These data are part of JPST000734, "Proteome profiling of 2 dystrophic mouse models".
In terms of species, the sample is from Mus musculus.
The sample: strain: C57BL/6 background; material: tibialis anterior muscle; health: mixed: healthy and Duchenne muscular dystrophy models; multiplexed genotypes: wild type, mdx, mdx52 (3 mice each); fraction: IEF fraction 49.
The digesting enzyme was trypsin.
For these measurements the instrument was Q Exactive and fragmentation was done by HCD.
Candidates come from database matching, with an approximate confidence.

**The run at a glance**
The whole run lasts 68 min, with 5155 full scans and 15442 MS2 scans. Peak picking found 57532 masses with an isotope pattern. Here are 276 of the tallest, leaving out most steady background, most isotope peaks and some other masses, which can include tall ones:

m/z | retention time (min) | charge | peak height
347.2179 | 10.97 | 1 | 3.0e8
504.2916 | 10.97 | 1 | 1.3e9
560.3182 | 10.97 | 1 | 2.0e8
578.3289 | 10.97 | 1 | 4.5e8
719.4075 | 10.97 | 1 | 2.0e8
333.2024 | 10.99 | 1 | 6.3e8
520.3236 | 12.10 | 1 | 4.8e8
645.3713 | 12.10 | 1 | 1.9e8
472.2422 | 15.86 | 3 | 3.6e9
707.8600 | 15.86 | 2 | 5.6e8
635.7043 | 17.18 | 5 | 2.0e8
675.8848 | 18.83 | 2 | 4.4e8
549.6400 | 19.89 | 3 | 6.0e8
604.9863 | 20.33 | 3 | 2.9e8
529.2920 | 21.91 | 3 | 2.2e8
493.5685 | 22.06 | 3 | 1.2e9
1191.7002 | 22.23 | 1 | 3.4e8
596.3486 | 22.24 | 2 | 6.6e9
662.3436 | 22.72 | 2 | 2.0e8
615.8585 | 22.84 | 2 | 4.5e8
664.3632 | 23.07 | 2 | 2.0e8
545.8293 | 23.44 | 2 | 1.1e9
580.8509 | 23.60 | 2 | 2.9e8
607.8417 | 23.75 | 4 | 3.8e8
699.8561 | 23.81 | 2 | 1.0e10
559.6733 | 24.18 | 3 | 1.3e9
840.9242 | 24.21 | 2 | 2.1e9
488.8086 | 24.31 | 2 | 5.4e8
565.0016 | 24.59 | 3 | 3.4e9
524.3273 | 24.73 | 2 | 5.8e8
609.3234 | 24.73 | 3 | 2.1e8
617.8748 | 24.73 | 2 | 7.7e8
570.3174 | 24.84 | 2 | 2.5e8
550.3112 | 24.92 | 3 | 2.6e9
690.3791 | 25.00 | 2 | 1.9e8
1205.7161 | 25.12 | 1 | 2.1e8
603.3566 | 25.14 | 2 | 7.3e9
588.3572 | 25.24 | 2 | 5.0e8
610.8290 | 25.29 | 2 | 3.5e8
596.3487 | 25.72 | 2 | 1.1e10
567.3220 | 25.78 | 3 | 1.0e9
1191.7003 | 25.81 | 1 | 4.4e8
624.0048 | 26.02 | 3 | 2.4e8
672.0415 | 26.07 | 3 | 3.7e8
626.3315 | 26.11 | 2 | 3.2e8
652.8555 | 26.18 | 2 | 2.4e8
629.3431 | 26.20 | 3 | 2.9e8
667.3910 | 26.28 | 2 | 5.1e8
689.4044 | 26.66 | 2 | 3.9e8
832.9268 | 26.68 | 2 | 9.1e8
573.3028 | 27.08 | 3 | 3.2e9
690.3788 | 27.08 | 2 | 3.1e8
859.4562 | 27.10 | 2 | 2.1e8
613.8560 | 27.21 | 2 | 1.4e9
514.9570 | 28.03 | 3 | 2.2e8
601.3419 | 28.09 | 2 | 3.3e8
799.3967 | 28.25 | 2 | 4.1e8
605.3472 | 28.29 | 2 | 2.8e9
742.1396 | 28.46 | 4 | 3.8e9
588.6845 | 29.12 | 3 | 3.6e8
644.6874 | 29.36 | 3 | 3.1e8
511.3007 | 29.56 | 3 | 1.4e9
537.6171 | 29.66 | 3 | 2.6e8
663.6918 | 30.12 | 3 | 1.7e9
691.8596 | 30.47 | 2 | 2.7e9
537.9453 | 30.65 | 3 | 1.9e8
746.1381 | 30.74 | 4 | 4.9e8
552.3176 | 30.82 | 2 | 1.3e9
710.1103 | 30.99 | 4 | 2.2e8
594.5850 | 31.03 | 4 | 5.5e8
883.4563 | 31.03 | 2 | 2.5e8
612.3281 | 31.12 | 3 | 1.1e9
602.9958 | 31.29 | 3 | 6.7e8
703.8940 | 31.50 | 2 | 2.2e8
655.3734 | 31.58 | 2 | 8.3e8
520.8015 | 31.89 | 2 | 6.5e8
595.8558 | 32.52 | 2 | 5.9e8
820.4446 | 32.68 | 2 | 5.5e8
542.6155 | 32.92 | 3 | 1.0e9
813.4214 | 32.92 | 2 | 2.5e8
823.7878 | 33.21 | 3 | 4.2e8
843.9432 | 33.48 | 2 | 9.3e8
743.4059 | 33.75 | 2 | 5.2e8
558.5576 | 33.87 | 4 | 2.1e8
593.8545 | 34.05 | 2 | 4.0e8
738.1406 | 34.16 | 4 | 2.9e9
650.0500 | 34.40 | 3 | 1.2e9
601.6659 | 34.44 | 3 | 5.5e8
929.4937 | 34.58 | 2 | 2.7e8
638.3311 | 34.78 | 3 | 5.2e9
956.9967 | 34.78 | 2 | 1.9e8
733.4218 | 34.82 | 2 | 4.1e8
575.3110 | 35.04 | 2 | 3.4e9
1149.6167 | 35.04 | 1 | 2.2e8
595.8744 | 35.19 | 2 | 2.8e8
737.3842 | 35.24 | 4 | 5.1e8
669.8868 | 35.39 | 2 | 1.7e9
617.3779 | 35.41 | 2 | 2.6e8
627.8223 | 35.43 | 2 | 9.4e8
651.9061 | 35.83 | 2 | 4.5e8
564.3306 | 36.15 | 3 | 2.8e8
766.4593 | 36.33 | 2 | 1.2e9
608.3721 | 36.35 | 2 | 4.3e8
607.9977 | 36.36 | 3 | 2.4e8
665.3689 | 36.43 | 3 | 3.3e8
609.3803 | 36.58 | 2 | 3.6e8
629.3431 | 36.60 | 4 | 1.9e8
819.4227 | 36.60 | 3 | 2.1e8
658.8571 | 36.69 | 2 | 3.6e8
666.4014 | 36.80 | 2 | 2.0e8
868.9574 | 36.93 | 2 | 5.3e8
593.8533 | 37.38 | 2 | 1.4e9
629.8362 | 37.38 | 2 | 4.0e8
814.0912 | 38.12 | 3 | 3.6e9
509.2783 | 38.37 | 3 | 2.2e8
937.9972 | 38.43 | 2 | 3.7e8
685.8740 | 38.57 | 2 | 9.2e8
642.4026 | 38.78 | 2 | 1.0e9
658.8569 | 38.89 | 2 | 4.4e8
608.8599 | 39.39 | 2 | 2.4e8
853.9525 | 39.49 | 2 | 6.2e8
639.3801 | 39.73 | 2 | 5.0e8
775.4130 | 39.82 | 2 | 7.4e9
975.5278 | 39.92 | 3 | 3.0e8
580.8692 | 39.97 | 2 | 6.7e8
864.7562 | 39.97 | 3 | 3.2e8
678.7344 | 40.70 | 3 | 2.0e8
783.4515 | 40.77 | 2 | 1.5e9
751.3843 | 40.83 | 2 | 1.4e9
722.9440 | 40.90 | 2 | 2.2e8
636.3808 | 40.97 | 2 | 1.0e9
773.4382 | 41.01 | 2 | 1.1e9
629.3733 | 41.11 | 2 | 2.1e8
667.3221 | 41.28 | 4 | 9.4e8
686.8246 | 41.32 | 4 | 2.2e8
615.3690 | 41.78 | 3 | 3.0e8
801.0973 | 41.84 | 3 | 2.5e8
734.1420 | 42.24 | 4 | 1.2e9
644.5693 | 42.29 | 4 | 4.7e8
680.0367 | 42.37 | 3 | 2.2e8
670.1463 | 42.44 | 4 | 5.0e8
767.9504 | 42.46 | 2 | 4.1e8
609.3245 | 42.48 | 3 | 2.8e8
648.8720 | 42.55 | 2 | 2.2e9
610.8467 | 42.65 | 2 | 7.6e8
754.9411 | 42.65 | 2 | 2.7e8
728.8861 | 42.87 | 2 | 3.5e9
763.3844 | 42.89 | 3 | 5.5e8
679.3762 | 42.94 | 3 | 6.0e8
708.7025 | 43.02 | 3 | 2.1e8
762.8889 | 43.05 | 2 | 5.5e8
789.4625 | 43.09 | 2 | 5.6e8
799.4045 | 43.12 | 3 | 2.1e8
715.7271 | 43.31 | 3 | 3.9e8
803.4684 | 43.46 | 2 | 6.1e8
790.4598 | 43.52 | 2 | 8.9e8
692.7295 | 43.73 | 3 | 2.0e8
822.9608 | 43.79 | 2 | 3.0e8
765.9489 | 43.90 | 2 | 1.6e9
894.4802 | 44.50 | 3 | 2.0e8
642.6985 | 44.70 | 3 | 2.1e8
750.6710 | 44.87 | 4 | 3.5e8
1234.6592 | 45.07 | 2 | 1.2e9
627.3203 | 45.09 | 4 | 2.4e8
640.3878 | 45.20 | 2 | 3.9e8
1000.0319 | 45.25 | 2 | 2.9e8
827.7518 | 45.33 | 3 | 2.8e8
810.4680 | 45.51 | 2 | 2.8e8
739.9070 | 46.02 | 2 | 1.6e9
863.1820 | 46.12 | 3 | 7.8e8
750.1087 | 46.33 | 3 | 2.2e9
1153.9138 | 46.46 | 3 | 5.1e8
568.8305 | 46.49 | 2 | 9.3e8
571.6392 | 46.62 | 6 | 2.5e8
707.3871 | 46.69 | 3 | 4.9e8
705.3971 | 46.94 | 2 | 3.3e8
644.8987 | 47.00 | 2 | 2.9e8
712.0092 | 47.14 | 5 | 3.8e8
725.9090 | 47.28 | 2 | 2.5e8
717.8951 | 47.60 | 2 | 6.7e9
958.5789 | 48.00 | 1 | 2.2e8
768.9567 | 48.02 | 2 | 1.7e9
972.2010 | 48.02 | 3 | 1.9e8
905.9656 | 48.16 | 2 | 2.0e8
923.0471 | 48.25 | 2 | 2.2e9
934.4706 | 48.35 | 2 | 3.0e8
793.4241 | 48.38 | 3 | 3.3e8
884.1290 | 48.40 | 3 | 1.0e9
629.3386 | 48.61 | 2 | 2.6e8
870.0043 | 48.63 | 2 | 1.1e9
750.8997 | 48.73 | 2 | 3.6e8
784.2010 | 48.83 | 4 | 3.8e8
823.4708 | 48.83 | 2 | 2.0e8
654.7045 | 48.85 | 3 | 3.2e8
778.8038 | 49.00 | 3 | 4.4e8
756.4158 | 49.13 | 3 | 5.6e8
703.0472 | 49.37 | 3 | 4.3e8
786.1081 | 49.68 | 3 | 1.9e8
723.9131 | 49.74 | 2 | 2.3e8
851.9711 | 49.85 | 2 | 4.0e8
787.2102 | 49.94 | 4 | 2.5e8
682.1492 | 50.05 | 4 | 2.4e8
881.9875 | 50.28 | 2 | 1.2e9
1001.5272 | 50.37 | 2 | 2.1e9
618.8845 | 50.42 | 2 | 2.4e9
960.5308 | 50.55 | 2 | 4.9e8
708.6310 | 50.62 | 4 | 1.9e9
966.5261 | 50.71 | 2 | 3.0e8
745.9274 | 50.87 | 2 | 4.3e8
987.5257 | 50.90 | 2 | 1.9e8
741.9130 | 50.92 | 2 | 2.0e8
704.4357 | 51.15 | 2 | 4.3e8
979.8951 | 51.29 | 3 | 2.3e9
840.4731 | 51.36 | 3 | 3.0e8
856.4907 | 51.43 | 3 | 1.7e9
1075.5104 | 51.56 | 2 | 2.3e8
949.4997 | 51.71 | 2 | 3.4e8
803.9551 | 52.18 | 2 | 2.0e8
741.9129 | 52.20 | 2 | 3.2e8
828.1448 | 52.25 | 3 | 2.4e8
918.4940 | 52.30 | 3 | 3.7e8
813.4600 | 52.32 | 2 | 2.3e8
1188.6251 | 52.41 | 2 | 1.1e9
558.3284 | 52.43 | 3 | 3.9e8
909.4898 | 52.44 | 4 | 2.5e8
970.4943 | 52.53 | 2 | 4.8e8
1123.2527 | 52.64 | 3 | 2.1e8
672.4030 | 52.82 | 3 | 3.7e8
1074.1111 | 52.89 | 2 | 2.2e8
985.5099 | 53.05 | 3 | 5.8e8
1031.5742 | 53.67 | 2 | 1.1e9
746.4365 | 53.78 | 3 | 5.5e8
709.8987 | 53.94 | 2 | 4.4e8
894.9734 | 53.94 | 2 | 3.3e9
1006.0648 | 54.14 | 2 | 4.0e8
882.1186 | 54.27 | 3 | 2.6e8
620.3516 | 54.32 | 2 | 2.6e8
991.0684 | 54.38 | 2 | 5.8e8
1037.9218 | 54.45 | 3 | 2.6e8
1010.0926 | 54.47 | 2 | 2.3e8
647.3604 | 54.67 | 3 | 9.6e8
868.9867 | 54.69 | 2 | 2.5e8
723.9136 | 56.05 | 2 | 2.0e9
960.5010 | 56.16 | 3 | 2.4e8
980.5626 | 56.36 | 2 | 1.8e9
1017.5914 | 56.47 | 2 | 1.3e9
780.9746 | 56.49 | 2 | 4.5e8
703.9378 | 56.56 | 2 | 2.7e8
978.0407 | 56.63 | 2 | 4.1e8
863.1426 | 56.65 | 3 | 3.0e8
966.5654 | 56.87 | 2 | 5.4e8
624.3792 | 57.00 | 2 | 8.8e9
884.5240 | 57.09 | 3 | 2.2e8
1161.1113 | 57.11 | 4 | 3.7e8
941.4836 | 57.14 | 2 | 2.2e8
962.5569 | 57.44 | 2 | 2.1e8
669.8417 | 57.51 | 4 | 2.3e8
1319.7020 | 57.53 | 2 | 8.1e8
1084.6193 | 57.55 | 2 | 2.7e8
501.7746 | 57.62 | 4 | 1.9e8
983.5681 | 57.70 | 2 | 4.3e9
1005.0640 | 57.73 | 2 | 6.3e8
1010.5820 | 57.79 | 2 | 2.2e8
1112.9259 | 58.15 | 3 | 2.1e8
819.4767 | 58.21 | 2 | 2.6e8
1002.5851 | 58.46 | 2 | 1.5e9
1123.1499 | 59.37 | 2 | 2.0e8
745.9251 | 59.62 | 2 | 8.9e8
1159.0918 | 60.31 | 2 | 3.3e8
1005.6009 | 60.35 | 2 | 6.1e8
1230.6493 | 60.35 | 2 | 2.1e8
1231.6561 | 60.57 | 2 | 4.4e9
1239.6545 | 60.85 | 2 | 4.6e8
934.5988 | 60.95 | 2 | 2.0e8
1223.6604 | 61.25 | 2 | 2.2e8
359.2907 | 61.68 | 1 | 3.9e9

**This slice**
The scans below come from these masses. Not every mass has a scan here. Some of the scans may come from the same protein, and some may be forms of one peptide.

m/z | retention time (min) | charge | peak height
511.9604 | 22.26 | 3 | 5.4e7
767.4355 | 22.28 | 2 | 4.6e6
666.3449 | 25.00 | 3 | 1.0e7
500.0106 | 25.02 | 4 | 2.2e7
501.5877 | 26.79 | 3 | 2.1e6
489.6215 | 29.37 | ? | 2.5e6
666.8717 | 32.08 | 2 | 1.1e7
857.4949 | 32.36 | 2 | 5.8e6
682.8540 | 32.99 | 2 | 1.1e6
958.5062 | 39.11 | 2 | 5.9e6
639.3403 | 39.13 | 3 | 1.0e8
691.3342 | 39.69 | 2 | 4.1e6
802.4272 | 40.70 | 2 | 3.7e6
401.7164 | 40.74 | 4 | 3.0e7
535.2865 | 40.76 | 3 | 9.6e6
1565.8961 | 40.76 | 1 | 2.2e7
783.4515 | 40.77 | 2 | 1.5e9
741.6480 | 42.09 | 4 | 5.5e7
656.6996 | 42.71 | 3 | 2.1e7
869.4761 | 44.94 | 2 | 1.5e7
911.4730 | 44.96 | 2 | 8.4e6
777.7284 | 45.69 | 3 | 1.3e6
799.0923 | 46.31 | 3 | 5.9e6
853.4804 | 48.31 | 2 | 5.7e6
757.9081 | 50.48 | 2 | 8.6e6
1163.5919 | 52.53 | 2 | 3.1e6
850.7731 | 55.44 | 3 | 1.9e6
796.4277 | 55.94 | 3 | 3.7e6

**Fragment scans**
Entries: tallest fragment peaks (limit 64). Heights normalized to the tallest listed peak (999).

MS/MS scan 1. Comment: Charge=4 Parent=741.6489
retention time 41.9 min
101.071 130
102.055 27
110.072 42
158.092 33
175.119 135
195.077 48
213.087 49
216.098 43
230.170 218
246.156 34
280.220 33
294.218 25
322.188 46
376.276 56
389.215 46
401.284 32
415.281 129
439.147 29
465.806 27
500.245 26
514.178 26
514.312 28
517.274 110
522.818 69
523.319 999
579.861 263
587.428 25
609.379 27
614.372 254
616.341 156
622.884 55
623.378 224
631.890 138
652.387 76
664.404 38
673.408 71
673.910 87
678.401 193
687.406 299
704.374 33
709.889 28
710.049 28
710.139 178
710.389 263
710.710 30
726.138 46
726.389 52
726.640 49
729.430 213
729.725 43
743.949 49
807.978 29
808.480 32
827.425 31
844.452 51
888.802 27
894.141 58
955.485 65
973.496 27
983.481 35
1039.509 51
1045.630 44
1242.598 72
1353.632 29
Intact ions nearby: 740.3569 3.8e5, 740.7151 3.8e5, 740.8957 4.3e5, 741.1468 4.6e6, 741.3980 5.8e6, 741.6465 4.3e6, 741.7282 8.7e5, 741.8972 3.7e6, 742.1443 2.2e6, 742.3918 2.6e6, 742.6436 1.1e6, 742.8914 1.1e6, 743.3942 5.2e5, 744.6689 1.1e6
Shortlist:
1) (tmt)-K(tmt)LETDLTQLQSE(me)VE(me)DAC(cam)RDAR [unlikely, 15%]
2) (tmt)-K(tmt)LETDLTQLQSEVE(me)D(me)AC(cam)RDAR [unlikely, 5%]
3) (tmt)-K(tmt)LETDLTQLQSE(me)VED(me)AC(cam)RDAR [unlikely, 5%]
4) something unlisted [likely, 75%]
These differ only in where the modification sits.
From: Myosin-3 (Myh3, P13541), if the peptide is right
Fragments explained for the first candidate: imm(Q) (101.071), imm(E) (102.055), y1-NH3 (158.092), y1 (175.119), tag ion (230.170), y2 (246.156), b1^2 (294.218), b3^2 (415.281), b4^2 (465.806), b5-H2O^2 (514.312), b5^2 (523.319), b6^2 (579.861), b1 (587.428), b5 (1045.630)

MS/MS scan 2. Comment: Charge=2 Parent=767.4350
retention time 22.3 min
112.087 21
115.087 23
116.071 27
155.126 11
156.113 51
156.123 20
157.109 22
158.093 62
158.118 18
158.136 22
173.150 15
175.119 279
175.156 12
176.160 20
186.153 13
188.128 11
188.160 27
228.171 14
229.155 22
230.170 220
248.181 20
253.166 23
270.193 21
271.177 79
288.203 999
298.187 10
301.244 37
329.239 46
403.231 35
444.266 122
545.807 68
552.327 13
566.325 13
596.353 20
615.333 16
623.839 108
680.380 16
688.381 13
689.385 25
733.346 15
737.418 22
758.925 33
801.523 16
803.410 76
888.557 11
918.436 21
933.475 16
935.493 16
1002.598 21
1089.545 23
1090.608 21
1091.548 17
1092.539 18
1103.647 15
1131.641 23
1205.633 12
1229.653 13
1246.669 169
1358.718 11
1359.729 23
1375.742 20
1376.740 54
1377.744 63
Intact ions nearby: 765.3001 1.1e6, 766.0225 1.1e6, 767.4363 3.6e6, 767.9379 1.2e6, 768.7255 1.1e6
Shortlist:
1) (tmt)-VDK(tmt)SNEDLR [confident, 99%]
From: Laminin subunit beta-1 (Lamb1, P02469)
Peaks accounted for: imm(R-NH3) (112.087), y1-H2O (157.109), y1-NH3 (158.093), y1 (175.119), tag ion (230.170), y2-H2O (270.193), y2-NH3 (271.177), y2 (288.203), a1 (301.244), b1 (329.239), y3 (403.231), b2 (444.266), y7^2 (545.807), b6^2 (566.325), b7^2 (623.839), b8^2 (680.380), int K(tmt)SNE (688.381), y6 (733.346), precursor-NH3^2 (758.925), b3 (801.523), b4 (888.557), b5 (1002.598), y7 (1090.608), a6 (1103.647), b6 (1131.641), y8 (1205.633), b7-NH3 (1229.653), b7 (1246.669)

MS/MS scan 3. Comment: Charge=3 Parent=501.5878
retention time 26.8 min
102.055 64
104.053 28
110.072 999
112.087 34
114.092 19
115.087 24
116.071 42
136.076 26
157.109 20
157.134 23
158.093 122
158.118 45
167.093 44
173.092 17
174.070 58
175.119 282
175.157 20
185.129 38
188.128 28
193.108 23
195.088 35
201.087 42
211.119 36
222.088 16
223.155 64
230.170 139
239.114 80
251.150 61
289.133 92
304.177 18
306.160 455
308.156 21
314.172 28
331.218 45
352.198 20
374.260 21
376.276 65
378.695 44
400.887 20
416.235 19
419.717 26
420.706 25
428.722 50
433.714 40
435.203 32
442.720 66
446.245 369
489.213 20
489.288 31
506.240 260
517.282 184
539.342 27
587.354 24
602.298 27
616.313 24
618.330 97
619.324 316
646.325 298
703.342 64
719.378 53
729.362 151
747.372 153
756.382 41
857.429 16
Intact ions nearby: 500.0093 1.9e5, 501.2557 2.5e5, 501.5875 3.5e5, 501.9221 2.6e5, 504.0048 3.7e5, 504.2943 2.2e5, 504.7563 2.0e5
Shortlist:
1) (tmt)-TDAETHLAEMR [confident, 99%]
From: Nuclear mitotic apparatus protein 1 (Numa1, E9Q7G0)
Peaks accounted for: imm(E) (102.055), imm(M) (104.053), imm(H) (110.072), imm(R-NH3) (112.087), y1-H2O (157.109), int LA-CO (157.134), y1-NH3 (158.093), int AE-CO (173.092), y1 (175.119), int LA (185.129), int AE (201.087), int TH-CO (211.119), int HL-CO (223.155), tag ion (230.170), int TH (239.114), int HL (251.150), y2-NH3 (289.133), y2 (306.160), int LAE (314.172), b1 (331.218), int THL (352.198), y6^2 (378.695), y7-NH3^2 (420.706), b6-H2O^2 (433.714), y3 (435.203), b6^2 (442.720), b2 (446.245), y4-NH3 (489.213), a3 (489.288), y4 (506.240), b3 (517.282), y5-NH3 (602.298), a4 (618.330), y5 (619.324), b4 (646.325), a5 (719.378), b5-H2O (729.362), b5 (747.372), y6 (756.382), y7 (857.429)

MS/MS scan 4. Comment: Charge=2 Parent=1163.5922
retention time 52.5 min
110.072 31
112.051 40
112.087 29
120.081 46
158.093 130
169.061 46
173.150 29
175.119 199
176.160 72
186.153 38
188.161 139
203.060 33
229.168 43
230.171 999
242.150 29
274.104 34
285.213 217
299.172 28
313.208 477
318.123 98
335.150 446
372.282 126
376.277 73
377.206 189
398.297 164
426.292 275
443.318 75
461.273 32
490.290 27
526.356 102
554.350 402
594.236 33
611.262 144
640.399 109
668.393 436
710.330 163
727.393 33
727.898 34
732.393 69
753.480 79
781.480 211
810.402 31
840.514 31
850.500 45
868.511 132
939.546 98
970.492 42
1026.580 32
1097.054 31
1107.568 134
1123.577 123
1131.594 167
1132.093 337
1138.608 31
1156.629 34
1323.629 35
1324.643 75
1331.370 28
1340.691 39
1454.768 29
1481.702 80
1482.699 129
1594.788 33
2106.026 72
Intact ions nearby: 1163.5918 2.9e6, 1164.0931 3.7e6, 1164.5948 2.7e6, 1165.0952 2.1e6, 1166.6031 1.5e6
Shortlist:
1) (tmt)-M(ox)LQNLSASEGQLVVFEC(cam)R [confident, 99%]
From: Myopalladin (Mypn, Q5DTJ9)
Peaks accounted for: imm(R-NH3) (112.087), imm(F) (120.081), y1-NH3 (158.093), y1 (175.119), tag ion (230.171), int SEG (274.104), int GQL (299.172), y2-NH3 (318.123), y2 (335.150), b1 (377.206), b2-CH4SO (426.292), b2 (490.290), b3-CH4SO (554.350), y4-NH3 (594.236), y4 (611.262), b4-CH4SO (668.393), y5 (710.330), b4 (732.393), b5-CH4SO (781.480), b6-CH4SO (868.511), b7-CH4SO (939.546), b8-CH4SO (1026.580), y9 (1107.568), precursor-CH4SO^2 (1131.594), precursor-CH4SO^2 iso1 (1132.093), y11 (1323.629), y13 (1481.702), y13 iso1 (1482.699), y14 (1594.788)

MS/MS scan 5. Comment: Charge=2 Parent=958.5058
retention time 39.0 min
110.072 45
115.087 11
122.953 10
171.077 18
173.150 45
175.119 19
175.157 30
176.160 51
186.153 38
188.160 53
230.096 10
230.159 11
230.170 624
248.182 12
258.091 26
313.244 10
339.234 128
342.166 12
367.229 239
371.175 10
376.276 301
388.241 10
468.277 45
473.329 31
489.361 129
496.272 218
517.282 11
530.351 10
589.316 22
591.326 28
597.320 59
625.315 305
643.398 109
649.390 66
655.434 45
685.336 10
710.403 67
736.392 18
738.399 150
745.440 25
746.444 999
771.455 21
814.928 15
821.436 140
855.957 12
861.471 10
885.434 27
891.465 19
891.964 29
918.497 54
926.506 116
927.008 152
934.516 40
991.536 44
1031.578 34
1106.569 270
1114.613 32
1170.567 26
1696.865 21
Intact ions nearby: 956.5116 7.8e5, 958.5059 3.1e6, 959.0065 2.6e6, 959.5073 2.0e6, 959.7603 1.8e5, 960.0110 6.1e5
Shortlist:
1) (tmt)-HEELM(ox)LGDPC(cam)LK(tmt) [confident, 99%]
From: Bifunctional glutamate/proline--tRNA ligase (Eprs1, Q8CGC7)
Peaks accounted for: imm(H) (110.072), int PC(cam)-CO (230.096), tag ion (230.170), int PC(cam) (258.091), a1 (339.234), b1 (367.229), int PC(cam)L (371.175), y1 (376.276), a2 (468.277), y2 (489.361), b2 (496.272), a3 (597.320), b3 (625.315), y3 (649.390), a4 (710.403), b4 (738.399), y4 (746.444), b5-CH4SO (821.436), y5 (861.471), b5 (885.434), y6 (918.497), precursor-CH4SO^2 (926.506), precursor-CH4SO^2 iso1 (927.008), b6-CH4SO (934.516), b7-CH4SO (991.536), y7 (1031.578), b8-CH4SO (1106.569), y8-CH4SO (1114.613), b8 (1170.567)

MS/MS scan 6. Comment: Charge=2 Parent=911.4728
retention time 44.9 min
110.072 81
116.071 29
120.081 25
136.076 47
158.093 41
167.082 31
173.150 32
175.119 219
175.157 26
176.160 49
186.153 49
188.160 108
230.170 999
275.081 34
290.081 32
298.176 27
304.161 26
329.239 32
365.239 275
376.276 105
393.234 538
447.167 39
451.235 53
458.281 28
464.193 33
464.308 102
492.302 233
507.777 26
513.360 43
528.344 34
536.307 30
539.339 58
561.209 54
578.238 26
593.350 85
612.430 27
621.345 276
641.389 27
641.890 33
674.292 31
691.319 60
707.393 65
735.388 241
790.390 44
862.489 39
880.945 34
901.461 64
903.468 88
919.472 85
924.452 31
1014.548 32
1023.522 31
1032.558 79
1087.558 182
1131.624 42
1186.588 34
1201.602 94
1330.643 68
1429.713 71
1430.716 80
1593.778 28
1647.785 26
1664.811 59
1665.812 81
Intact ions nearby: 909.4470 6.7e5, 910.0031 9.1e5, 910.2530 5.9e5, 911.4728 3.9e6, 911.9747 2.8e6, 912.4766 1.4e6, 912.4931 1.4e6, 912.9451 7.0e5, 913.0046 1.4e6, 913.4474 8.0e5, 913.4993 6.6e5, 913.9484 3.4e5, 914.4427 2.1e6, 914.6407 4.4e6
Shortlist:
1) (tmt)-YVENPSLVLNC(cam)ER [confident, 99%]
From: Nuclear pore complex protein Nup155 (Nup155, Q99P88)
Peaks accounted for: imm(Y) (136.076), y1-NH3 (158.093), y1 (175.119), tag ion (230.170), int NC(cam) (275.081), int C(cam)E (290.081), int PSL (298.176), y2 (304.161), a1 (365.239), b1 (393.234), y3-NH3 (447.167), y3 (464.193), a2 (464.308), b2 (492.302), y4-NH3 (561.209), y4 (578.238), a3 (593.350), b3 (621.345), y5-NH3 (674.292), y5 (691.319), a4 (707.393), b4 (735.388), y6 (790.390), b6-H2O (901.461), y7 (903.468), b6 (919.472), b7-H2O (1014.548), b7 (1032.558), y9 (1087.558), b8 (1131.624), y10 (1201.602), y11 (1330.643), y12 (1429.713), y12 iso1 (1430.716)

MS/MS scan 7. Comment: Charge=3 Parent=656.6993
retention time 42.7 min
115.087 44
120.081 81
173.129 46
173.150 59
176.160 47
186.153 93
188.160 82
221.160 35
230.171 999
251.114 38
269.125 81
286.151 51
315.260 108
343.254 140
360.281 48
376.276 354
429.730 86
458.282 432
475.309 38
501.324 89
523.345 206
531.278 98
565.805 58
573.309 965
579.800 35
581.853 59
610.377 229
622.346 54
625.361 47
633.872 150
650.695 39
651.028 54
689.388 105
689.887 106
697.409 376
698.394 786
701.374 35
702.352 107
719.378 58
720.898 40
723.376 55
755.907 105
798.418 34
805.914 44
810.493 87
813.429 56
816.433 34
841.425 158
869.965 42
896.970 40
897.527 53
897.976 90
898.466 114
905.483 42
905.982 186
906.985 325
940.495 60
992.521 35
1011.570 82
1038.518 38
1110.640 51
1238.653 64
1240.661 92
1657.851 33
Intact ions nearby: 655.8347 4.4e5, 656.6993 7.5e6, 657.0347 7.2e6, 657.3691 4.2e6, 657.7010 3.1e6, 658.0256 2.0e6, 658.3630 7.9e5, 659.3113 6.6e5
Shortlist:
1) (tmt)-LDDERVNSLSSFK(tmt) [confident, 99%]
From: Collagen alpha-2(VI) chain (Col6a2, Q02788)
Peaks accounted for: imm(F) (120.081), tag ion (230.171), int ER (286.151), a1 (315.260), b1 (343.254), y1 (376.276), b5^2 (429.730), b2 (458.282), y2 (523.345), b3 (573.309), b8^2 (579.800), y3 (610.377), y9-NH3^2 (625.361), y9^2 (633.872), precursor-H2O^3 (650.695), precursor-NH3^3 (651.028), y10-H2O^2 (689.388), y10-NH3^2 (689.887), y4 (697.409), y10^2 (698.394), b4 (702.352), b11^2 (723.376), y11^2 (755.907), y5 (810.493), y12^2 (813.429), b5-NH3 (841.425), y6 (897.527), b6-NH3 (940.495), y7 (1011.570), y8 (1110.640)

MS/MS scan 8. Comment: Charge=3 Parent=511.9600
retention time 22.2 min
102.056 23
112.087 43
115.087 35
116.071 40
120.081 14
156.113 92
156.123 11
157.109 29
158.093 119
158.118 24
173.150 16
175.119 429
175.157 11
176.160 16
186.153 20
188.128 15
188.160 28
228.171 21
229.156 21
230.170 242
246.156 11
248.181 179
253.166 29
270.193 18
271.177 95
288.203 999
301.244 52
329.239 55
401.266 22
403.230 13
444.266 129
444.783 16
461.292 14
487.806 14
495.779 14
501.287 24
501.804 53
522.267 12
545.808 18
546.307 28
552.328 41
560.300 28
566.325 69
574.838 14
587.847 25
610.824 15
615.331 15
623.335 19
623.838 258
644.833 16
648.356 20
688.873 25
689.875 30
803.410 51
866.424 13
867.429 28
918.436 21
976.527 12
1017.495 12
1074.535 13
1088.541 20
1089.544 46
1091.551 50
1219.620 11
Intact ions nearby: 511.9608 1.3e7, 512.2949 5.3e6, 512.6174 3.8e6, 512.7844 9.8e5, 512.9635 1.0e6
Same neutral mass as scan 2, in a different charge state and at about the same time. Recurring here: that scan's b1, b2, b6^2, b7^2, y1, y2, y3 and y7^2.
Shortlist:
1) (tmt)-VDK(tmt)SNEDLR [confident, 99%]
From: Laminin subunit beta-1 (Lamb1, P02469)
Peaks accounted for: imm(E) (102.056), imm(R-NH3) (112.087), y1-H2O (157.109), y1-NH3 (158.093), y1 (175.119), tag ion (230.170), y2-H2O (270.193), y2-NH3 (271.177), y2 (288.203), a1 (301.244), b1 (329.239), b3^2 (401.266), y3 (403.230), b2 (444.266), b4^2 (444.783), b5^2 (501.804), y7^2 (545.808), b6^2 (566.325), b7-NH3^2 (615.331), b7^2 (623.838)

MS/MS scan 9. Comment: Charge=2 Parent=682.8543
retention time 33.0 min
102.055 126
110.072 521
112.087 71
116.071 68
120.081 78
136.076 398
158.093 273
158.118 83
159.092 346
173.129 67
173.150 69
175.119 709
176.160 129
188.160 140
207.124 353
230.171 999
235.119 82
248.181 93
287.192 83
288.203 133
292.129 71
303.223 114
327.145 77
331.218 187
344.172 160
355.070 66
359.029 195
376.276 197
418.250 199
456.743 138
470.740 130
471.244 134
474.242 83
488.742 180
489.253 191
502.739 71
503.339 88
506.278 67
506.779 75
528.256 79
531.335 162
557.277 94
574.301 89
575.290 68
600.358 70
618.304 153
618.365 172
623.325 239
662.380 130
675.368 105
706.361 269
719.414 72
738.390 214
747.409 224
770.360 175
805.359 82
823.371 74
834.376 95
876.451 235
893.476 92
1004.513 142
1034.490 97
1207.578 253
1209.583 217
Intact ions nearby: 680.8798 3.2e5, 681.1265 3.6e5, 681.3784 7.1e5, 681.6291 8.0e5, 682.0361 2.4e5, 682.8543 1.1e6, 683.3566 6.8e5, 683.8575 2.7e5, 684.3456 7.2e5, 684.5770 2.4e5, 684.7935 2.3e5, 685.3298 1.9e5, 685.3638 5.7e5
Shortlist:
1) (tmt)-TSLSEEQWR [confident, 99%]
From: Perlecan (heparan sulfate proteoglycan 2) (Hspg2, A0A571BD72)
Peaks accounted for: imm(E) (102.055), imm(R-NH3) (112.087), y1-NH3 (158.093), imm(W) (159.092), y1 (175.119), tag ion (230.171), a1 (303.223), b1 (331.218), y2-NH3 (344.172), b2 (418.250), y3-H2O (471.244), y3 (489.253), a3 (503.339), b3 (531.335), b4-H2O (600.358), y4 (618.304), b4 (618.365), a5 (719.414), b5 (747.409), y6 (834.376), b6 (876.451), b7 (1004.513), y8 (1034.490)

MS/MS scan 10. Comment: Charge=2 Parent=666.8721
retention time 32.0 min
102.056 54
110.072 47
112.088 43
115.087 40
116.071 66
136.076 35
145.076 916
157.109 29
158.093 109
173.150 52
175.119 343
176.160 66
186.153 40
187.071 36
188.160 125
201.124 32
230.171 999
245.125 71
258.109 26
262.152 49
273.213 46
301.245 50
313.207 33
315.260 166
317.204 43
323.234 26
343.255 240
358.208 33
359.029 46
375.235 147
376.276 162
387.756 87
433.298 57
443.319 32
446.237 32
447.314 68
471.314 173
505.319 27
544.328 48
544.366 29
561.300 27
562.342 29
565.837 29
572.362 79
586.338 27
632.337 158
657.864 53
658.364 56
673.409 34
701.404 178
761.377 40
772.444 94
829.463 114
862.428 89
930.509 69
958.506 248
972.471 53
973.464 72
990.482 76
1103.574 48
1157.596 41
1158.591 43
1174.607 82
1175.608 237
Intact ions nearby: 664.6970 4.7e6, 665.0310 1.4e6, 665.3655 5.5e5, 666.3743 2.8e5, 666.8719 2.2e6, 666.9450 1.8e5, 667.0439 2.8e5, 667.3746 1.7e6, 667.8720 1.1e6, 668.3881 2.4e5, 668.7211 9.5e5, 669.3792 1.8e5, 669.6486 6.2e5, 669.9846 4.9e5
Shortlist:
1) (tmt)-LQTEAGELSR [confident, 99%]
From: Myosin-3 (Myh3, P13541)
Peaks accounted for: imm(E) (102.056), imm(R-NH3) (112.088), y1-H2O (157.109), y1-NH3 (158.093), y1 (175.119), int GE (187.071), int LS (201.124), tag ion (230.171), y2-NH3 (245.125), int EAG (258.109), y2 (262.152), a1 (315.260), b1 (343.255), y3-NH3 (358.208), y3 (375.235), a2 (443.319), b2 (471.314), a3 (544.366), y5 (561.300), b3 (572.362), y6 (632.337), precursor-H2O^2 (657.864), precursor-NH3^2 (658.364), a4 (673.409), b4 (701.404), y7 (761.377), b5 (772.444), b6 (829.463), y8 (862.428), a7 (930.509), b7 (958.506), y9-H2O (972.471), y9-NH3 (973.464), y9 (990.482)

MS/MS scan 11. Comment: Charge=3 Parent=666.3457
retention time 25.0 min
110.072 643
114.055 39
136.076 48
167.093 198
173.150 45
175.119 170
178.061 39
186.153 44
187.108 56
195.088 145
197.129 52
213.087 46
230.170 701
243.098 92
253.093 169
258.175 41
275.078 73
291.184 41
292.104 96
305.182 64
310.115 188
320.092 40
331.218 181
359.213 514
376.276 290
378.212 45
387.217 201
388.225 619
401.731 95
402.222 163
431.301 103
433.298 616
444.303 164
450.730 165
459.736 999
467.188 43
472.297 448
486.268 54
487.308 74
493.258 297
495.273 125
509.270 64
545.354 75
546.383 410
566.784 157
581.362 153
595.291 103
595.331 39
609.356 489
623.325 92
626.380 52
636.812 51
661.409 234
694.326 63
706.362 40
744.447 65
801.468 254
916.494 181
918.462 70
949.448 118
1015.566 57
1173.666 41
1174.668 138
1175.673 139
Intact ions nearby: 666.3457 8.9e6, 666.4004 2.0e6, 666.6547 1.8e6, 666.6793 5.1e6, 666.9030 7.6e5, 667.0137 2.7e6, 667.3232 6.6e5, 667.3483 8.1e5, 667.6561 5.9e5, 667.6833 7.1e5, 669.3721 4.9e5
Shortlist:
1) (tmt)-EIHGHDVDGM(ox)DLGK(tmt) [confident, 99%]
From: Myozenin-2 (Myoz2, Q9JJW5)
Peaks accounted for: imm(H) (110.072), int HG-CO (167.093), int HG (195.088), tag ion (230.170), int HD (253.093), b3^2 (305.182), int GHD (310.115), int DGM(ox) (320.092), a1 (331.218), b1 (359.213), y1 (376.276), b5^2 (402.222), y2 (433.298), a2 (444.303), b6-H2O^2 (450.730), b6^2 (459.736), int HDVD (467.188), b2 (472.297), b7^2 (509.270), y3 (546.383), b8^2 (566.784), a3 (581.362), b9^2 (595.291), b3 (609.356), y4 (661.409), y5-CH4SO (744.447), y6-CH4SO (801.468), y7-CH4SO (916.494), b6 (918.462), y8-CH4SO (1015.566)

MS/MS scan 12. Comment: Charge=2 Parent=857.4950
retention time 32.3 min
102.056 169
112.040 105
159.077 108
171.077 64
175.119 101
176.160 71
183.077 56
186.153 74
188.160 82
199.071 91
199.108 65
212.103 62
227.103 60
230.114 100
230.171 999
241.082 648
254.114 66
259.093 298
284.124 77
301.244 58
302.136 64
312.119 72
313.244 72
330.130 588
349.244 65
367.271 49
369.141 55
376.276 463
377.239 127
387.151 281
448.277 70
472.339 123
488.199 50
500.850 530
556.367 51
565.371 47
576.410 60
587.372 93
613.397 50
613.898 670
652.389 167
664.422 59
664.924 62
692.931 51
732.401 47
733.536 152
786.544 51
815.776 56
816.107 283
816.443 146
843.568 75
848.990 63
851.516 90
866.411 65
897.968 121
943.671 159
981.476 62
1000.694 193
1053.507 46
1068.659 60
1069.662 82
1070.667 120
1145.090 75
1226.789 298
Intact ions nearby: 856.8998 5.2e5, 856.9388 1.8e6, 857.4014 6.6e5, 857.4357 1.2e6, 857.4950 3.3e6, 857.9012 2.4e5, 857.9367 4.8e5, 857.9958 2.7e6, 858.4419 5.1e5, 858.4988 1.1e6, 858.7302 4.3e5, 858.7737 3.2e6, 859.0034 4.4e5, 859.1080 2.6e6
Shortlist:
1) (ac)-SEAGTPEGPIK(tmt)K(tmt) [confident, 99%]
From: Musculoskeletal embryonic nuclear protein 1 (Mustn1, Q99JI1)
Peaks accounted for: a1 (102.056), int GT (159.077), int TP (199.108), int AGT-H2O (212.103), int PE (227.103), int AGT (230.114), tag ion (230.171), b2-H2O (241.082), b2 (259.093), int PEG (284.124), a3 (302.136), b3-H2O (312.119), b3 (330.130), b4-H2O (369.141), y1 (376.276), b4 (387.151), b5 (488.199), y6-H2O^2 (556.367), y6^2 (565.371), y7^2 (613.898), y8^2 (664.422), y8^2 iso1 (664.924), y9^2 (692.931), y2 (733.536), int PEGPIK(tmt) (851.516), y4 (943.671), y5 (1000.694), y7 (1226.789)

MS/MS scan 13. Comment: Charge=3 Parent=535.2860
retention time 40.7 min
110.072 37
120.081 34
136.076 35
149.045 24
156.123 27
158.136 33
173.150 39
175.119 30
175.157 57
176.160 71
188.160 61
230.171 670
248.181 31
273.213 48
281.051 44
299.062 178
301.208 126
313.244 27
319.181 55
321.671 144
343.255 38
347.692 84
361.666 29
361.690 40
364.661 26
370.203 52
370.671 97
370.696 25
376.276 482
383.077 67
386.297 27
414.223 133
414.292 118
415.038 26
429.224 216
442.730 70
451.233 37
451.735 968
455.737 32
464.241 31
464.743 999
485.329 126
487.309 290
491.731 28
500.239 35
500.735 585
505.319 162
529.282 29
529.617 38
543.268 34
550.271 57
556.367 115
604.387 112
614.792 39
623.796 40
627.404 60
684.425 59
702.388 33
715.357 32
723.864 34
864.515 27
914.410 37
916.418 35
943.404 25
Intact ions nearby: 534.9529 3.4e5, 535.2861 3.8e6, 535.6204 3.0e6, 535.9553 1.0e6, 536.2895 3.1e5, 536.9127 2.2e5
Shortlist:
1) (tmt)-ALAAAGYDVEK(tmt) with a calcium ion in place of two protons (+37.947 Da); the site is not settled [probable, 90%]
From: Histone H1.4 (H1-4, P43274) (or a close relative)
Peaks accounted for: imm(Y) (136.076), tag ion (230.171), a1 (273.213), b1 (301.208), y4-NH3^2 (370.671), y1 (376.276), a2 (386.297), b2 (414.292), b3 (485.329), y2-H2O (487.309), y2 (505.319), precursor-H2O^3 (529.282), precursor-H2O^3 iso1 (529.617), b4 (556.367), y3 (604.387), b5 (627.404), b6 (684.425)

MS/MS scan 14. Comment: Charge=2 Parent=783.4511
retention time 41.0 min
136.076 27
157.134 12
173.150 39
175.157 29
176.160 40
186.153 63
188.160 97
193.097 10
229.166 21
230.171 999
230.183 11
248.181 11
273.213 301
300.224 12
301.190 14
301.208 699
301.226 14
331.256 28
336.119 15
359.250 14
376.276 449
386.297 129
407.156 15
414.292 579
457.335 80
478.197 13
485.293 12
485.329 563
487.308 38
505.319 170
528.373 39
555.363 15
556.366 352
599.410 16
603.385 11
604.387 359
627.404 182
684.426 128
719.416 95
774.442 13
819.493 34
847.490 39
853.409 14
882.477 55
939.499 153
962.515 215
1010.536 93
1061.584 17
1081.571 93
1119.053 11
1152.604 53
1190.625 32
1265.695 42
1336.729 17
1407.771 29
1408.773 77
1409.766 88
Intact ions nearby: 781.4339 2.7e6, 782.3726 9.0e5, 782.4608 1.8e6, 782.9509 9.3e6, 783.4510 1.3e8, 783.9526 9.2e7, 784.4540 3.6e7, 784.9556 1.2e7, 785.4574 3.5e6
Relative to scan 13, the neutral mass is about 37.95 Da lighter. The peaks in common include that scan's b2, b3, b4, b5, b6, y1, y2 and y3.
Shortlist:
1) (tmt)-ALAAAGYDVEK(tmt) [confident, 99%]
From: Histone H1.4 (H1-4, P43274) (or a close relative)
Peaks accounted for: imm(Y) (136.076), tag ion (230.171), a1 (273.213), b1 (301.208), int GYD (336.119), y1-NH3 (359.250), y1 (376.276), a2 (386.297), int AGYD (407.156), b2 (414.292), a3 (457.335), b3 (485.329), y2-H2O (487.308), y2 (505.319), a4 (528.373), b4 (556.366), a5 (599.410), y3 (604.387), b5 (627.404), b6 (684.426), y4 (719.416), precursor-H2O^2 (774.442), a7 (819.493), b7 (847.490), y5 (882.477), y6 (939.499), b8 (962.515), y7 (1010.536), b9 (1061.584), y8 (1081.571), y9 (1152.604), b10 (1190.625), y10 (1265.695)

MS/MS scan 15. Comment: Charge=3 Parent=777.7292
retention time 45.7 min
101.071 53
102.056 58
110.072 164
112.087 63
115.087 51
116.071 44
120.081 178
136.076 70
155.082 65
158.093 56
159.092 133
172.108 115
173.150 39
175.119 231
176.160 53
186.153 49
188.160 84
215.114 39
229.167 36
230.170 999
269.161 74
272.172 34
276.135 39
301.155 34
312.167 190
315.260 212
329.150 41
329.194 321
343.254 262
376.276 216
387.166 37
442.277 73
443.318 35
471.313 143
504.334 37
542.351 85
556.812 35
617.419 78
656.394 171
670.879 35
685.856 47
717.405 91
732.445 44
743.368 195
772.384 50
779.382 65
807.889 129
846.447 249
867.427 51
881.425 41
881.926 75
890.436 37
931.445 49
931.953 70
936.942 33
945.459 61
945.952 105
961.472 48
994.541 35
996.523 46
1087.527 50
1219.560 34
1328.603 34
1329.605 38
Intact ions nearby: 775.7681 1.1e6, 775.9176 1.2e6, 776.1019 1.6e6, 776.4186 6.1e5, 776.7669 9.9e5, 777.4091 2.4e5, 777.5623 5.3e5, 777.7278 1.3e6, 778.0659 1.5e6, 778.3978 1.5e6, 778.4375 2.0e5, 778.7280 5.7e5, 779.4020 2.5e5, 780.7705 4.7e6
Shortlist:
1) (tmt)-LQANWNREEDEFQIPGR [confident, 99%]
From: Spartin (Spart, Q8R1X6)
Peaks accounted for: imm(Q) (101.071), imm(E) (102.056), imm(R-NH3) (112.087), imm(F) (120.081), int PG (155.082), y1-NH3 (158.093), imm(W) (159.092), y1 (175.119), y2-NH3 (215.114), tag ion (230.170), int FQ (276.135), y3-NH3 (312.167), a1 (315.260), y3 (329.194), b1 (343.254), y4 (442.277), a2 (443.318), b2 (471.313), b3 (542.351), b7^2 (556.812), b4 (656.394), b9^2 (685.856), y6 (717.405), b10^2 (743.368), b11^2 (807.889), y7 (846.447), b12^2 (881.425), b12^2 iso1 (881.926), b13-NH3^2 (936.942), b13^2 (945.459), y8 (961.472), y10 (1219.560)

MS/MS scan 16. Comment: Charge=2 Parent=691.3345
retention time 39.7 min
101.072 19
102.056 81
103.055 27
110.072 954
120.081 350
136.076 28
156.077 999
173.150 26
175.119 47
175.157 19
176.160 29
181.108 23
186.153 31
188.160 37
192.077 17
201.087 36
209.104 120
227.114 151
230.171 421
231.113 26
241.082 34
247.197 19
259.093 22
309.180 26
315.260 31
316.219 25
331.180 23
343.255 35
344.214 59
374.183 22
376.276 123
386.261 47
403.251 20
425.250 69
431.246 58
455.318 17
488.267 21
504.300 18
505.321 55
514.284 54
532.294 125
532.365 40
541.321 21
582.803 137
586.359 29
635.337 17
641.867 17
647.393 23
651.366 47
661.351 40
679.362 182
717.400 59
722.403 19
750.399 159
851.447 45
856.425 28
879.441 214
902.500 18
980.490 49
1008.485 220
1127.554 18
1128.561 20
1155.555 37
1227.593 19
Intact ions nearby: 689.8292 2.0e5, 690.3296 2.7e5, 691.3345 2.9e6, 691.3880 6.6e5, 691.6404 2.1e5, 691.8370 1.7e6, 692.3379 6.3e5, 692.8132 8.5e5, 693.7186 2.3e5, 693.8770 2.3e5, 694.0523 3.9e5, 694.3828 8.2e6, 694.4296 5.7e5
Shortlist:
1) (tmt)-NSTFAEEFAH [confident, 99%]
From: WASH complex subunit 4 (Washc4, Q3UMB9)
Peaks accounted for: imm(E) (102.056), imm(H) (110.072), imm(F) (120.081), y1 (156.077), int AE (201.087), y2-H2O (209.104), y2 (227.114), tag ion (230.171), int EE-H2O (241.082), int EE (259.093), a1 (316.219), b1 (344.214), y3 (374.183), a2 (403.251), b2 (431.246), a3 (504.300), b3-H2O (514.284), b3 (532.294), a4 (651.366), b4-H2O (661.351), b4 (679.362), a5 (722.403), b5 (750.399), a6 (851.447), b6 (879.441), a7 (980.490), b7 (1008.485), a8 (1127.554), a8 iso1 (1128.561), b8 (1155.555)

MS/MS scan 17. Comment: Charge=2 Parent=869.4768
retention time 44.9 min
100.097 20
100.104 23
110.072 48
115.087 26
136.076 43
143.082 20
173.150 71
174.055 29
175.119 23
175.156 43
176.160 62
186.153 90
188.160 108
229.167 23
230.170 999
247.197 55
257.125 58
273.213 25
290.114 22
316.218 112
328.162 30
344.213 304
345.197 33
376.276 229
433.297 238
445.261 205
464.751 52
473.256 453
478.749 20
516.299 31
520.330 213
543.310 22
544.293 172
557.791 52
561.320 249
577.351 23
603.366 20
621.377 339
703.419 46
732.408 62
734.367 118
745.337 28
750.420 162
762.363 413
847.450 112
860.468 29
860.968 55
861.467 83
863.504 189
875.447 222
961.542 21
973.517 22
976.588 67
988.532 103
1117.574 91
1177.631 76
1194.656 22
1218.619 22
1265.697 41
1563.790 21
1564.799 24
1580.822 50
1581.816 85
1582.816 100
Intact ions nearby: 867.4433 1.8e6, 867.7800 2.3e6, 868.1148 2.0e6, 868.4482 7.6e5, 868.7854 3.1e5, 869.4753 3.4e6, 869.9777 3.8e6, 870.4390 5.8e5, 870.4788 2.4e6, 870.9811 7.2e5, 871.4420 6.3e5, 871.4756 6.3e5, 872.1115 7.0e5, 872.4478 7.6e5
Shortlist:
1) (tmt)-NEAW(diox)ILETSGK(tmt) [probable, 90%]
From: Secernin-3 (Scrn3, Q3TMH2)
Peaks accounted for: tag ion (230.170), int AW(diox) (290.114), a1 (316.218), b1 (344.213), y1 (376.276), y2 (433.297), a2 (445.261), b2 (473.256), a3 (516.299), y3 (520.330), b3 (544.293), y4-H2O (603.366), y4 (621.377), y5-H2O (732.408), a4 (734.367), b4-NH3 (745.337), y5 (750.420), b4 (762.363), a5 (847.450), precursor-H2O^2 (860.468), precursor-NH3^2 (860.968), precursor-NH3^2 iso1 (861.467), y6 (863.504), b5 (875.447), y7 (976.588), b6 (988.532), b7 (1117.574), y8-NH3 (1177.631), y8 (1194.656), b8 (1218.619), y9 (1265.697)

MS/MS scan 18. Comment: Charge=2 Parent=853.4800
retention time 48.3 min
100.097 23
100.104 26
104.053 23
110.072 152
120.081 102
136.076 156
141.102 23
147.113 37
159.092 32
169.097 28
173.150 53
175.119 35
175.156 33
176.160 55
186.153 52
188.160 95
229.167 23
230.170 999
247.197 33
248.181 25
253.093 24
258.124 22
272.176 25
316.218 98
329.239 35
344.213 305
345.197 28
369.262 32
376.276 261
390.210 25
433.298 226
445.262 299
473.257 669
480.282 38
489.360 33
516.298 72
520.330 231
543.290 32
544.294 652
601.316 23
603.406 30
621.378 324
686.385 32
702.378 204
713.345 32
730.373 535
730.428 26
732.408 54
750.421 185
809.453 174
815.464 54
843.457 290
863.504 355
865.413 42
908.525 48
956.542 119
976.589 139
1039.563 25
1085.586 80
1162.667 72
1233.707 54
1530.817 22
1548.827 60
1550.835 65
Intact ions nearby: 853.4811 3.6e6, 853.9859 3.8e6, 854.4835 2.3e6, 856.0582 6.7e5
Against scan 17, the neutral mass is about 31.99 Da lighter. Recurring here: scan 17's b3, y1, y2, y3, y4, y5, y6 and y7. Shifted by that mass: scan 17's b4 to 730.373, b5 to 843.457, b6 to 956.542, b7 to 1085.586, y8 to 1162.667.
Shortlist:
1) (tmt)-NEAWILETSGK(tmt) [confident, 99%]
From: Secernin-3 (Scrn3, Q3TMH2)
Peaks accounted for: imm(W) (159.092), tag ion (230.170), int AW (258.124), a1 (316.218), b1 (344.213), y1 (376.276), y2 (433.298), a2 (445.262), b2 (473.257), y7-NH3^2 (480.282), a3 (516.298), y3 (520.330), b3 (544.294), y4 (621.378), a4 (702.378), b4-NH3 (713.345), b4 (730.373), y5-H2O (732.408), y5 (750.421), a5 (815.464), b5 (843.457), y6 (863.504), b6 (956.542), y7 (976.589), b7 (1085.586), y8 (1162.667), y9 (1233.707)

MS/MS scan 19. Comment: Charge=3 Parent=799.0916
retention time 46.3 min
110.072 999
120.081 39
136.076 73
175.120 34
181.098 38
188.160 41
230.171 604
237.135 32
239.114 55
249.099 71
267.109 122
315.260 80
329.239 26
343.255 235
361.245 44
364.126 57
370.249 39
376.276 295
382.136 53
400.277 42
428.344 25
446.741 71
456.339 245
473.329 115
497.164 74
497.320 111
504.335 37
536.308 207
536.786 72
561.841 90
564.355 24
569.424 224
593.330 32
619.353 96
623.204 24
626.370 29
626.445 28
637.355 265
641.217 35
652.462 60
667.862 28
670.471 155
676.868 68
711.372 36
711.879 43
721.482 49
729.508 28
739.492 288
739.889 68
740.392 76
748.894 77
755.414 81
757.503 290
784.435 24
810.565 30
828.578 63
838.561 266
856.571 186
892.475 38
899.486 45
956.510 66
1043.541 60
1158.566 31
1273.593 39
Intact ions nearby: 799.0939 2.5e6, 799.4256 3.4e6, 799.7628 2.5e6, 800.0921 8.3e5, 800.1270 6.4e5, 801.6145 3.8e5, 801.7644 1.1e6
Shortlist:
1) (tmt)-LLLTSVHEDDSGVYTC(cam)K(tmt) [confident, 99%]
From: Striated muscle-specific serine/threonine-protein kinase (Speg, Q62407)
Peaks accounted for: imm(H) (110.072), imm(Y) (136.076), tag ion (230.171), int VH (237.135), int HE-CO (239.114), int HE-H2O (249.099), int HE (267.109), a1 (315.260), b1 (343.255), int HED-H2O (364.126), y1 (376.276), int HED (382.136), a2 (428.344), b2 (456.339), int HEDD (497.164), b7^2 (497.320), y2 (536.308), b8^2 (561.841), b3 (569.424), b9^2 (619.353), y3 (637.355), b4-H2O (652.462), b10-H2O^2 (667.862), b4 (670.471), b10^2 (676.868), b11-H2O^2 (711.372), b11-H2O^2 iso1 (711.879), a5 (729.508), b5-H2O (739.492), b12-H2O^2 (739.889), b12-H2O^2 iso1 (740.392), b12^2 (748.894), b5 (757.503), a6 (828.578), b6-H2O (838.561), b6 (856.571), y5 (899.486), y6 (956.510), y7 (1043.541), y8 (1158.566), y9 (1273.593)

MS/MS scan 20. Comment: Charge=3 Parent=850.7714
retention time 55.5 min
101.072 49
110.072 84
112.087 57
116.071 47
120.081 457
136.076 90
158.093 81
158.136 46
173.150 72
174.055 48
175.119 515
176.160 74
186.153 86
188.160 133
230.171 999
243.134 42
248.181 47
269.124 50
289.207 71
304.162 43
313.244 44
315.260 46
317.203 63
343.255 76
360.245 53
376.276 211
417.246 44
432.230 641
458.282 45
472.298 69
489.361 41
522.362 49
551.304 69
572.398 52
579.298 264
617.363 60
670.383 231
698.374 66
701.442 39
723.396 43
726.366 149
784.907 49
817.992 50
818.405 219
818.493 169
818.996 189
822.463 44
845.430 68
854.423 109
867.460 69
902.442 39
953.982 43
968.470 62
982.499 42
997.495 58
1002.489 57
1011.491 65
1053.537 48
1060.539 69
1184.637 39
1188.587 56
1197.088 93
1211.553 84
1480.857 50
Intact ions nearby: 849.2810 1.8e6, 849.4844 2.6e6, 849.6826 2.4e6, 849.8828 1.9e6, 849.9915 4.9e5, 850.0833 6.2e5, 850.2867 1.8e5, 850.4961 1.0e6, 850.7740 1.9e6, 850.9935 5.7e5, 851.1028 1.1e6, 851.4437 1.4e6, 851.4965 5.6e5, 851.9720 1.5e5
Shortlist:
1) (tmt)-SDFFQNQDK(tmt)FW(diox)SLLER [probable, 90%]
From: Cytosolic endo-beta-N-acetylglucosaminidase (Engase, Q8BX80)
Peaks accounted for: imm(Q) (101.072), imm(R-NH3) (112.087), imm(F) (120.081), y1-NH3 (158.093), y1 (175.119), tag ion (230.171), int LE (243.134), a1 (289.207), y2 (304.162), b1 (317.203), y3 (417.246), b2 (432.230), a3 (551.304), b3 (579.298), y5 (617.363), y8^2 (670.383), a4 (698.374), b4 (726.366), b9^2 (784.907), y6-NH3 (818.405), b5 (854.423), b6 (968.470), y7 (982.499), b12-NH3^2 (1002.489), b8 (1211.553)

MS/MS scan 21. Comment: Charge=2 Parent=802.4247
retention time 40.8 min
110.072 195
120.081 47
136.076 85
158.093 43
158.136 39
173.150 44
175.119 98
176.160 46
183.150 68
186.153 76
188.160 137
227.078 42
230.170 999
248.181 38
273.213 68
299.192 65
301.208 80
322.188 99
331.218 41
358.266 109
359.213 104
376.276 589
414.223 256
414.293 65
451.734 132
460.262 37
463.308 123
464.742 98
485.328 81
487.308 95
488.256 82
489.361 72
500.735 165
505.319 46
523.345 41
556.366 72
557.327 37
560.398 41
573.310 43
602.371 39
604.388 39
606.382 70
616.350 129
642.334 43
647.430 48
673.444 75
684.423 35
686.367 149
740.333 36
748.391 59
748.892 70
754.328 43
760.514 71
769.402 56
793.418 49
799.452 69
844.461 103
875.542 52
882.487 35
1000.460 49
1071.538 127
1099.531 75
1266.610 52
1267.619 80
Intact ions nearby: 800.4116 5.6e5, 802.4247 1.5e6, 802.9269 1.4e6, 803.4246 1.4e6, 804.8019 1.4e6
The same neutral mass as scan 13, in a different charge state and at about the same time. Shared peaks include that scan's b1, b2, b3, b4, b6, y1, y2 and y3.
Shortlist:
1) (tmt)-ALAAAGYDVEK(tmt) with a calcium ion in place of two protons (+37.947 Da) (unlocalised) [probable, 90%]
From: Histone H1.4 (H1-4, P43274) (or a close relative)
Peaks accounted for: imm(Y) (136.076), tag ion (230.170), a1 (273.213), b1 (301.208), y1-H2O (358.266), y1 (376.276), b2 (414.293), b3 (485.328), y2-H2O (487.308), y2 (505.319), b4 (556.366), y3 (604.388), b6 (684.423), y4-NH3 (740.333), precursor-H2O^2 (793.418), b8 (1000.460), a9 (1071.538), b9 (1099.531)

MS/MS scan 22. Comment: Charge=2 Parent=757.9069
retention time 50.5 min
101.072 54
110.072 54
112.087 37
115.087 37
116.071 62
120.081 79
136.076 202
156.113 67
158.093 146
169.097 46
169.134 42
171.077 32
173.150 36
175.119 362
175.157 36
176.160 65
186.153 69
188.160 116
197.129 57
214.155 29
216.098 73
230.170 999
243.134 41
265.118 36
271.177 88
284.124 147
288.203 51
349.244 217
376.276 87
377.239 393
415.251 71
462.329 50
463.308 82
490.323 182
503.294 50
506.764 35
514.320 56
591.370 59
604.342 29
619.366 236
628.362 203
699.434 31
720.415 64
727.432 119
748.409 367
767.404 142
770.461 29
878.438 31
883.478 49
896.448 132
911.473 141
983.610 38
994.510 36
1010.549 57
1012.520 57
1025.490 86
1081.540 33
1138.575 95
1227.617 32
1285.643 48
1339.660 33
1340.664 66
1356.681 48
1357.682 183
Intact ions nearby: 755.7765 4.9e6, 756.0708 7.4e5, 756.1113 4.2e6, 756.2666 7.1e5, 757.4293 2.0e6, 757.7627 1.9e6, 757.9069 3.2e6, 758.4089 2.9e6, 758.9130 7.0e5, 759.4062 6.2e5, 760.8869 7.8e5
Shortlist:
1) (tmt)-FLEEYTSQLR [confident, 99%]
From: WASH complex subunit 4 (Washc4, Q3UMB9)
Peaks accounted for: imm(Q) (101.072), imm(R-NH3) (112.087), imm(F) (120.081), imm(Y) (136.076), y1-NH3 (158.093), y1 (175.119), int SQ (216.098), tag ion (230.170), int LE (243.134), int YT (265.118), y2-NH3 (271.177), y2 (288.203), a1 (349.244), b1 (377.239), a2 (462.329), b2 (490.323), y4 (503.294), a3 (591.370), y5 (604.342), b3 (619.366), a4 (720.415), b4 (748.409), y6 (767.404), y7-H2O (878.438), a5 (883.478), y7 (896.448), b5 (911.473), b6-H2O (994.510), b6 (1012.520), y8 (1025.490), b7-H2O (1081.540), y9 (1138.575), b8 (1227.617)

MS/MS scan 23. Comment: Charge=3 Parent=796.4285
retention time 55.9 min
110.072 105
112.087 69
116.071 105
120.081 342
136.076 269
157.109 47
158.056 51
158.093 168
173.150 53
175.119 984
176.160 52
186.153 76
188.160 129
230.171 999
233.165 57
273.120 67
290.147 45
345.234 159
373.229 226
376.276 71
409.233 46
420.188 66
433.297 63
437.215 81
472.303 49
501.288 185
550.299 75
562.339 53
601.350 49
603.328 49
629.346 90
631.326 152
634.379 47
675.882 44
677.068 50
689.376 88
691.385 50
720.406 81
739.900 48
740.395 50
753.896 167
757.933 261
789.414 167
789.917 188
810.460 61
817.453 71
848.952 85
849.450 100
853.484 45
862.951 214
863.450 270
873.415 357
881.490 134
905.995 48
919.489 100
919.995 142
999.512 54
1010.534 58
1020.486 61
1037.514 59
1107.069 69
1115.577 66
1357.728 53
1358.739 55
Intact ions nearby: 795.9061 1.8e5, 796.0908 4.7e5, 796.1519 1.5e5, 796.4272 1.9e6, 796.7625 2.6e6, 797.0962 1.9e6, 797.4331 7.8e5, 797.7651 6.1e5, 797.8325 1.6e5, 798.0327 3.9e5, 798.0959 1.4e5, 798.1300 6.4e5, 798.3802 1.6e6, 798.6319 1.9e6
Shortlist:
1) (tmt)-E(me)QQEDFK(tmt)EAFLLFDR [probable, 90%]
From: Myosin light chain 1/3, skeletal muscle isoform (Myl1, P05977)
Peaks accounted for: imm(R-NH3) (112.087), imm(F) (120.081), y1-H2O (157.109), y1-NH3 (158.093), y1 (175.119), tag ion (230.171), y2-NH3 (273.120), y2 (290.147), a1 (345.234), b1 (373.229), y3-NH3 (420.188), y3 (437.215), b2 (501.288), y4 (550.299), a3 (601.350), b3 (629.346), int FK(tmt)E (634.379), y9-NH3^2 (675.882), b7^2 (689.376), b8^2 (753.896), y10^2 (757.933), b9^2 (789.414), b9^2 iso1 (789.917), y6 (810.460), b10^2 (862.951), b10^2 iso1 (863.450), b5 (873.415), y7 (881.490), b11^2 (919.489), b11^2 iso1 (919.995), y14-NH3^2 (999.512), y8 (1010.534), b6 (1020.486)

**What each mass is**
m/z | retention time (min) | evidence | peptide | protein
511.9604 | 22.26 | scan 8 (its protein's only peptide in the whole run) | (tmt)-VDK(tmt)SNEDLR | Lamb1 (rests on one peptide)
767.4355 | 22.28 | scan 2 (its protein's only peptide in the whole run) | (tmt)-VDK(tmt)SNEDLR | Lamb1 (rests on one peptide)
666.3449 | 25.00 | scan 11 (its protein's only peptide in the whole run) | (tmt)-EIHGHDVDGM(ox)DLGK(tmt) | Myoz2 (rests on one peptide)
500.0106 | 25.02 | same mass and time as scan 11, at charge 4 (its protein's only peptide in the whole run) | (tmt)-EIHGHDVDGM(ox)DLGK(tmt) | Myoz2 (rests on one peptide)
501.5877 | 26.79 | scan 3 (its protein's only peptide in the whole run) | (tmt)-TDAETHLAEMR | Numa1 (rests on one peptide)
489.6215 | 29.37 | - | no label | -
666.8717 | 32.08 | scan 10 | (tmt)-LQTEAGELSR | Myh3
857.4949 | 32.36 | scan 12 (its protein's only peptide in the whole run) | (ac)-SEAGTPEGPIK(tmt)K(tmt) | Mustn1 (rests on one peptide)
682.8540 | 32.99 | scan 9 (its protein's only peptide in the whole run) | (tmt)-TSLSEEQWR | Hspg2 (rests on one peptide)
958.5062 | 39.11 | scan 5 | (tmt)-HEELM(ox)LGDPC(cam)LK(tmt) | Eprs1
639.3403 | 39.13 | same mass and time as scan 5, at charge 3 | (tmt)-HEELM(ox)LGDPC(cam)LK(tmt) | Eprs1
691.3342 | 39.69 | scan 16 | (tmt)-NSTFAEEFAH | Washc4
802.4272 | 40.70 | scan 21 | (tmt)-ALAAAGYDVEK(tmt) + a calcium ion in place of two protons (+37.947 Da) (site open) | H1-4 (or a close relative)
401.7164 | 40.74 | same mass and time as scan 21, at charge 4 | (tmt)-ALAAAGYDVEK(tmt) and a calcium ion in place of two protons (+37.947 Da), position not fixed by the fragments | H1-4 (or a close relative)
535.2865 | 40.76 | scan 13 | (tmt)-ALAAAGYDVEK(tmt) with a calcium ion in place of two protons (+37.947 Da) (unlocalised) | H1-4 (or a close relative)
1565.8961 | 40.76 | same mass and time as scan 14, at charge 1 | (tmt)-ALAAAGYDVEK(tmt) | H1-4 (or a close relative)
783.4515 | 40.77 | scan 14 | (tmt)-ALAAAGYDVEK(tmt) | H1-4 (or a close relative)
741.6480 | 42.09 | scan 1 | (tmt)-K(tmt)LETDLTQLQSE(me)VE(me)DAC(cam)RDAR (only a guess) | Myh3, if the peptide is right
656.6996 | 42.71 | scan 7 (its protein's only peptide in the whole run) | (tmt)-LDDERVNSLSSFK(tmt) | Col6a2 (rests on one peptide)
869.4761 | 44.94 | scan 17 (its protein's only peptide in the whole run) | (tmt)-NEAW(diox)ILETSGK(tmt) | Scrn3 (rests on one peptide)
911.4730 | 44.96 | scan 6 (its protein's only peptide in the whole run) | (tmt)-YVENPSLVLNC(cam)ER | Nup155 (rests on one peptide)
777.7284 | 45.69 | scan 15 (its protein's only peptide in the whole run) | (tmt)-LQANWNREEDEFQIPGR | Spart (rests on one peptide)
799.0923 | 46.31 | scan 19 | (tmt)-LLLTSVHEDDSGVYTC(cam)K(tmt) | Speg
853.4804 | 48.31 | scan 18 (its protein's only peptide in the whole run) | (tmt)-NEAWILETSGK(tmt) | Scrn3 (rests on one peptide)
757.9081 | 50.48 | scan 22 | (tmt)-FLEEYTSQLR | Washc4
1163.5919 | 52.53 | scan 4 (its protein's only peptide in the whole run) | (tmt)-M(ox)LQNLSASEGQLVVFEC(cam)R | Mypn (rests on one peptide)
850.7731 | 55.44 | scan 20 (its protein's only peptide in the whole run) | (tmt)-SDFFQNQDK(tmt)FW(diox)SLLER | Engase (rests on one peptide)
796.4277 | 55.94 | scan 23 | (tmt)-E(me)QQEDFK(tmt)EAFLLFDR | Myl1

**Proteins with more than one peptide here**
- Scans 16 and 22: 2 peptides of WASH complex subunit 4 (Washc4, Q3UMB9). These scans cover residues 34-43 and 281-290 of its 1173 residues.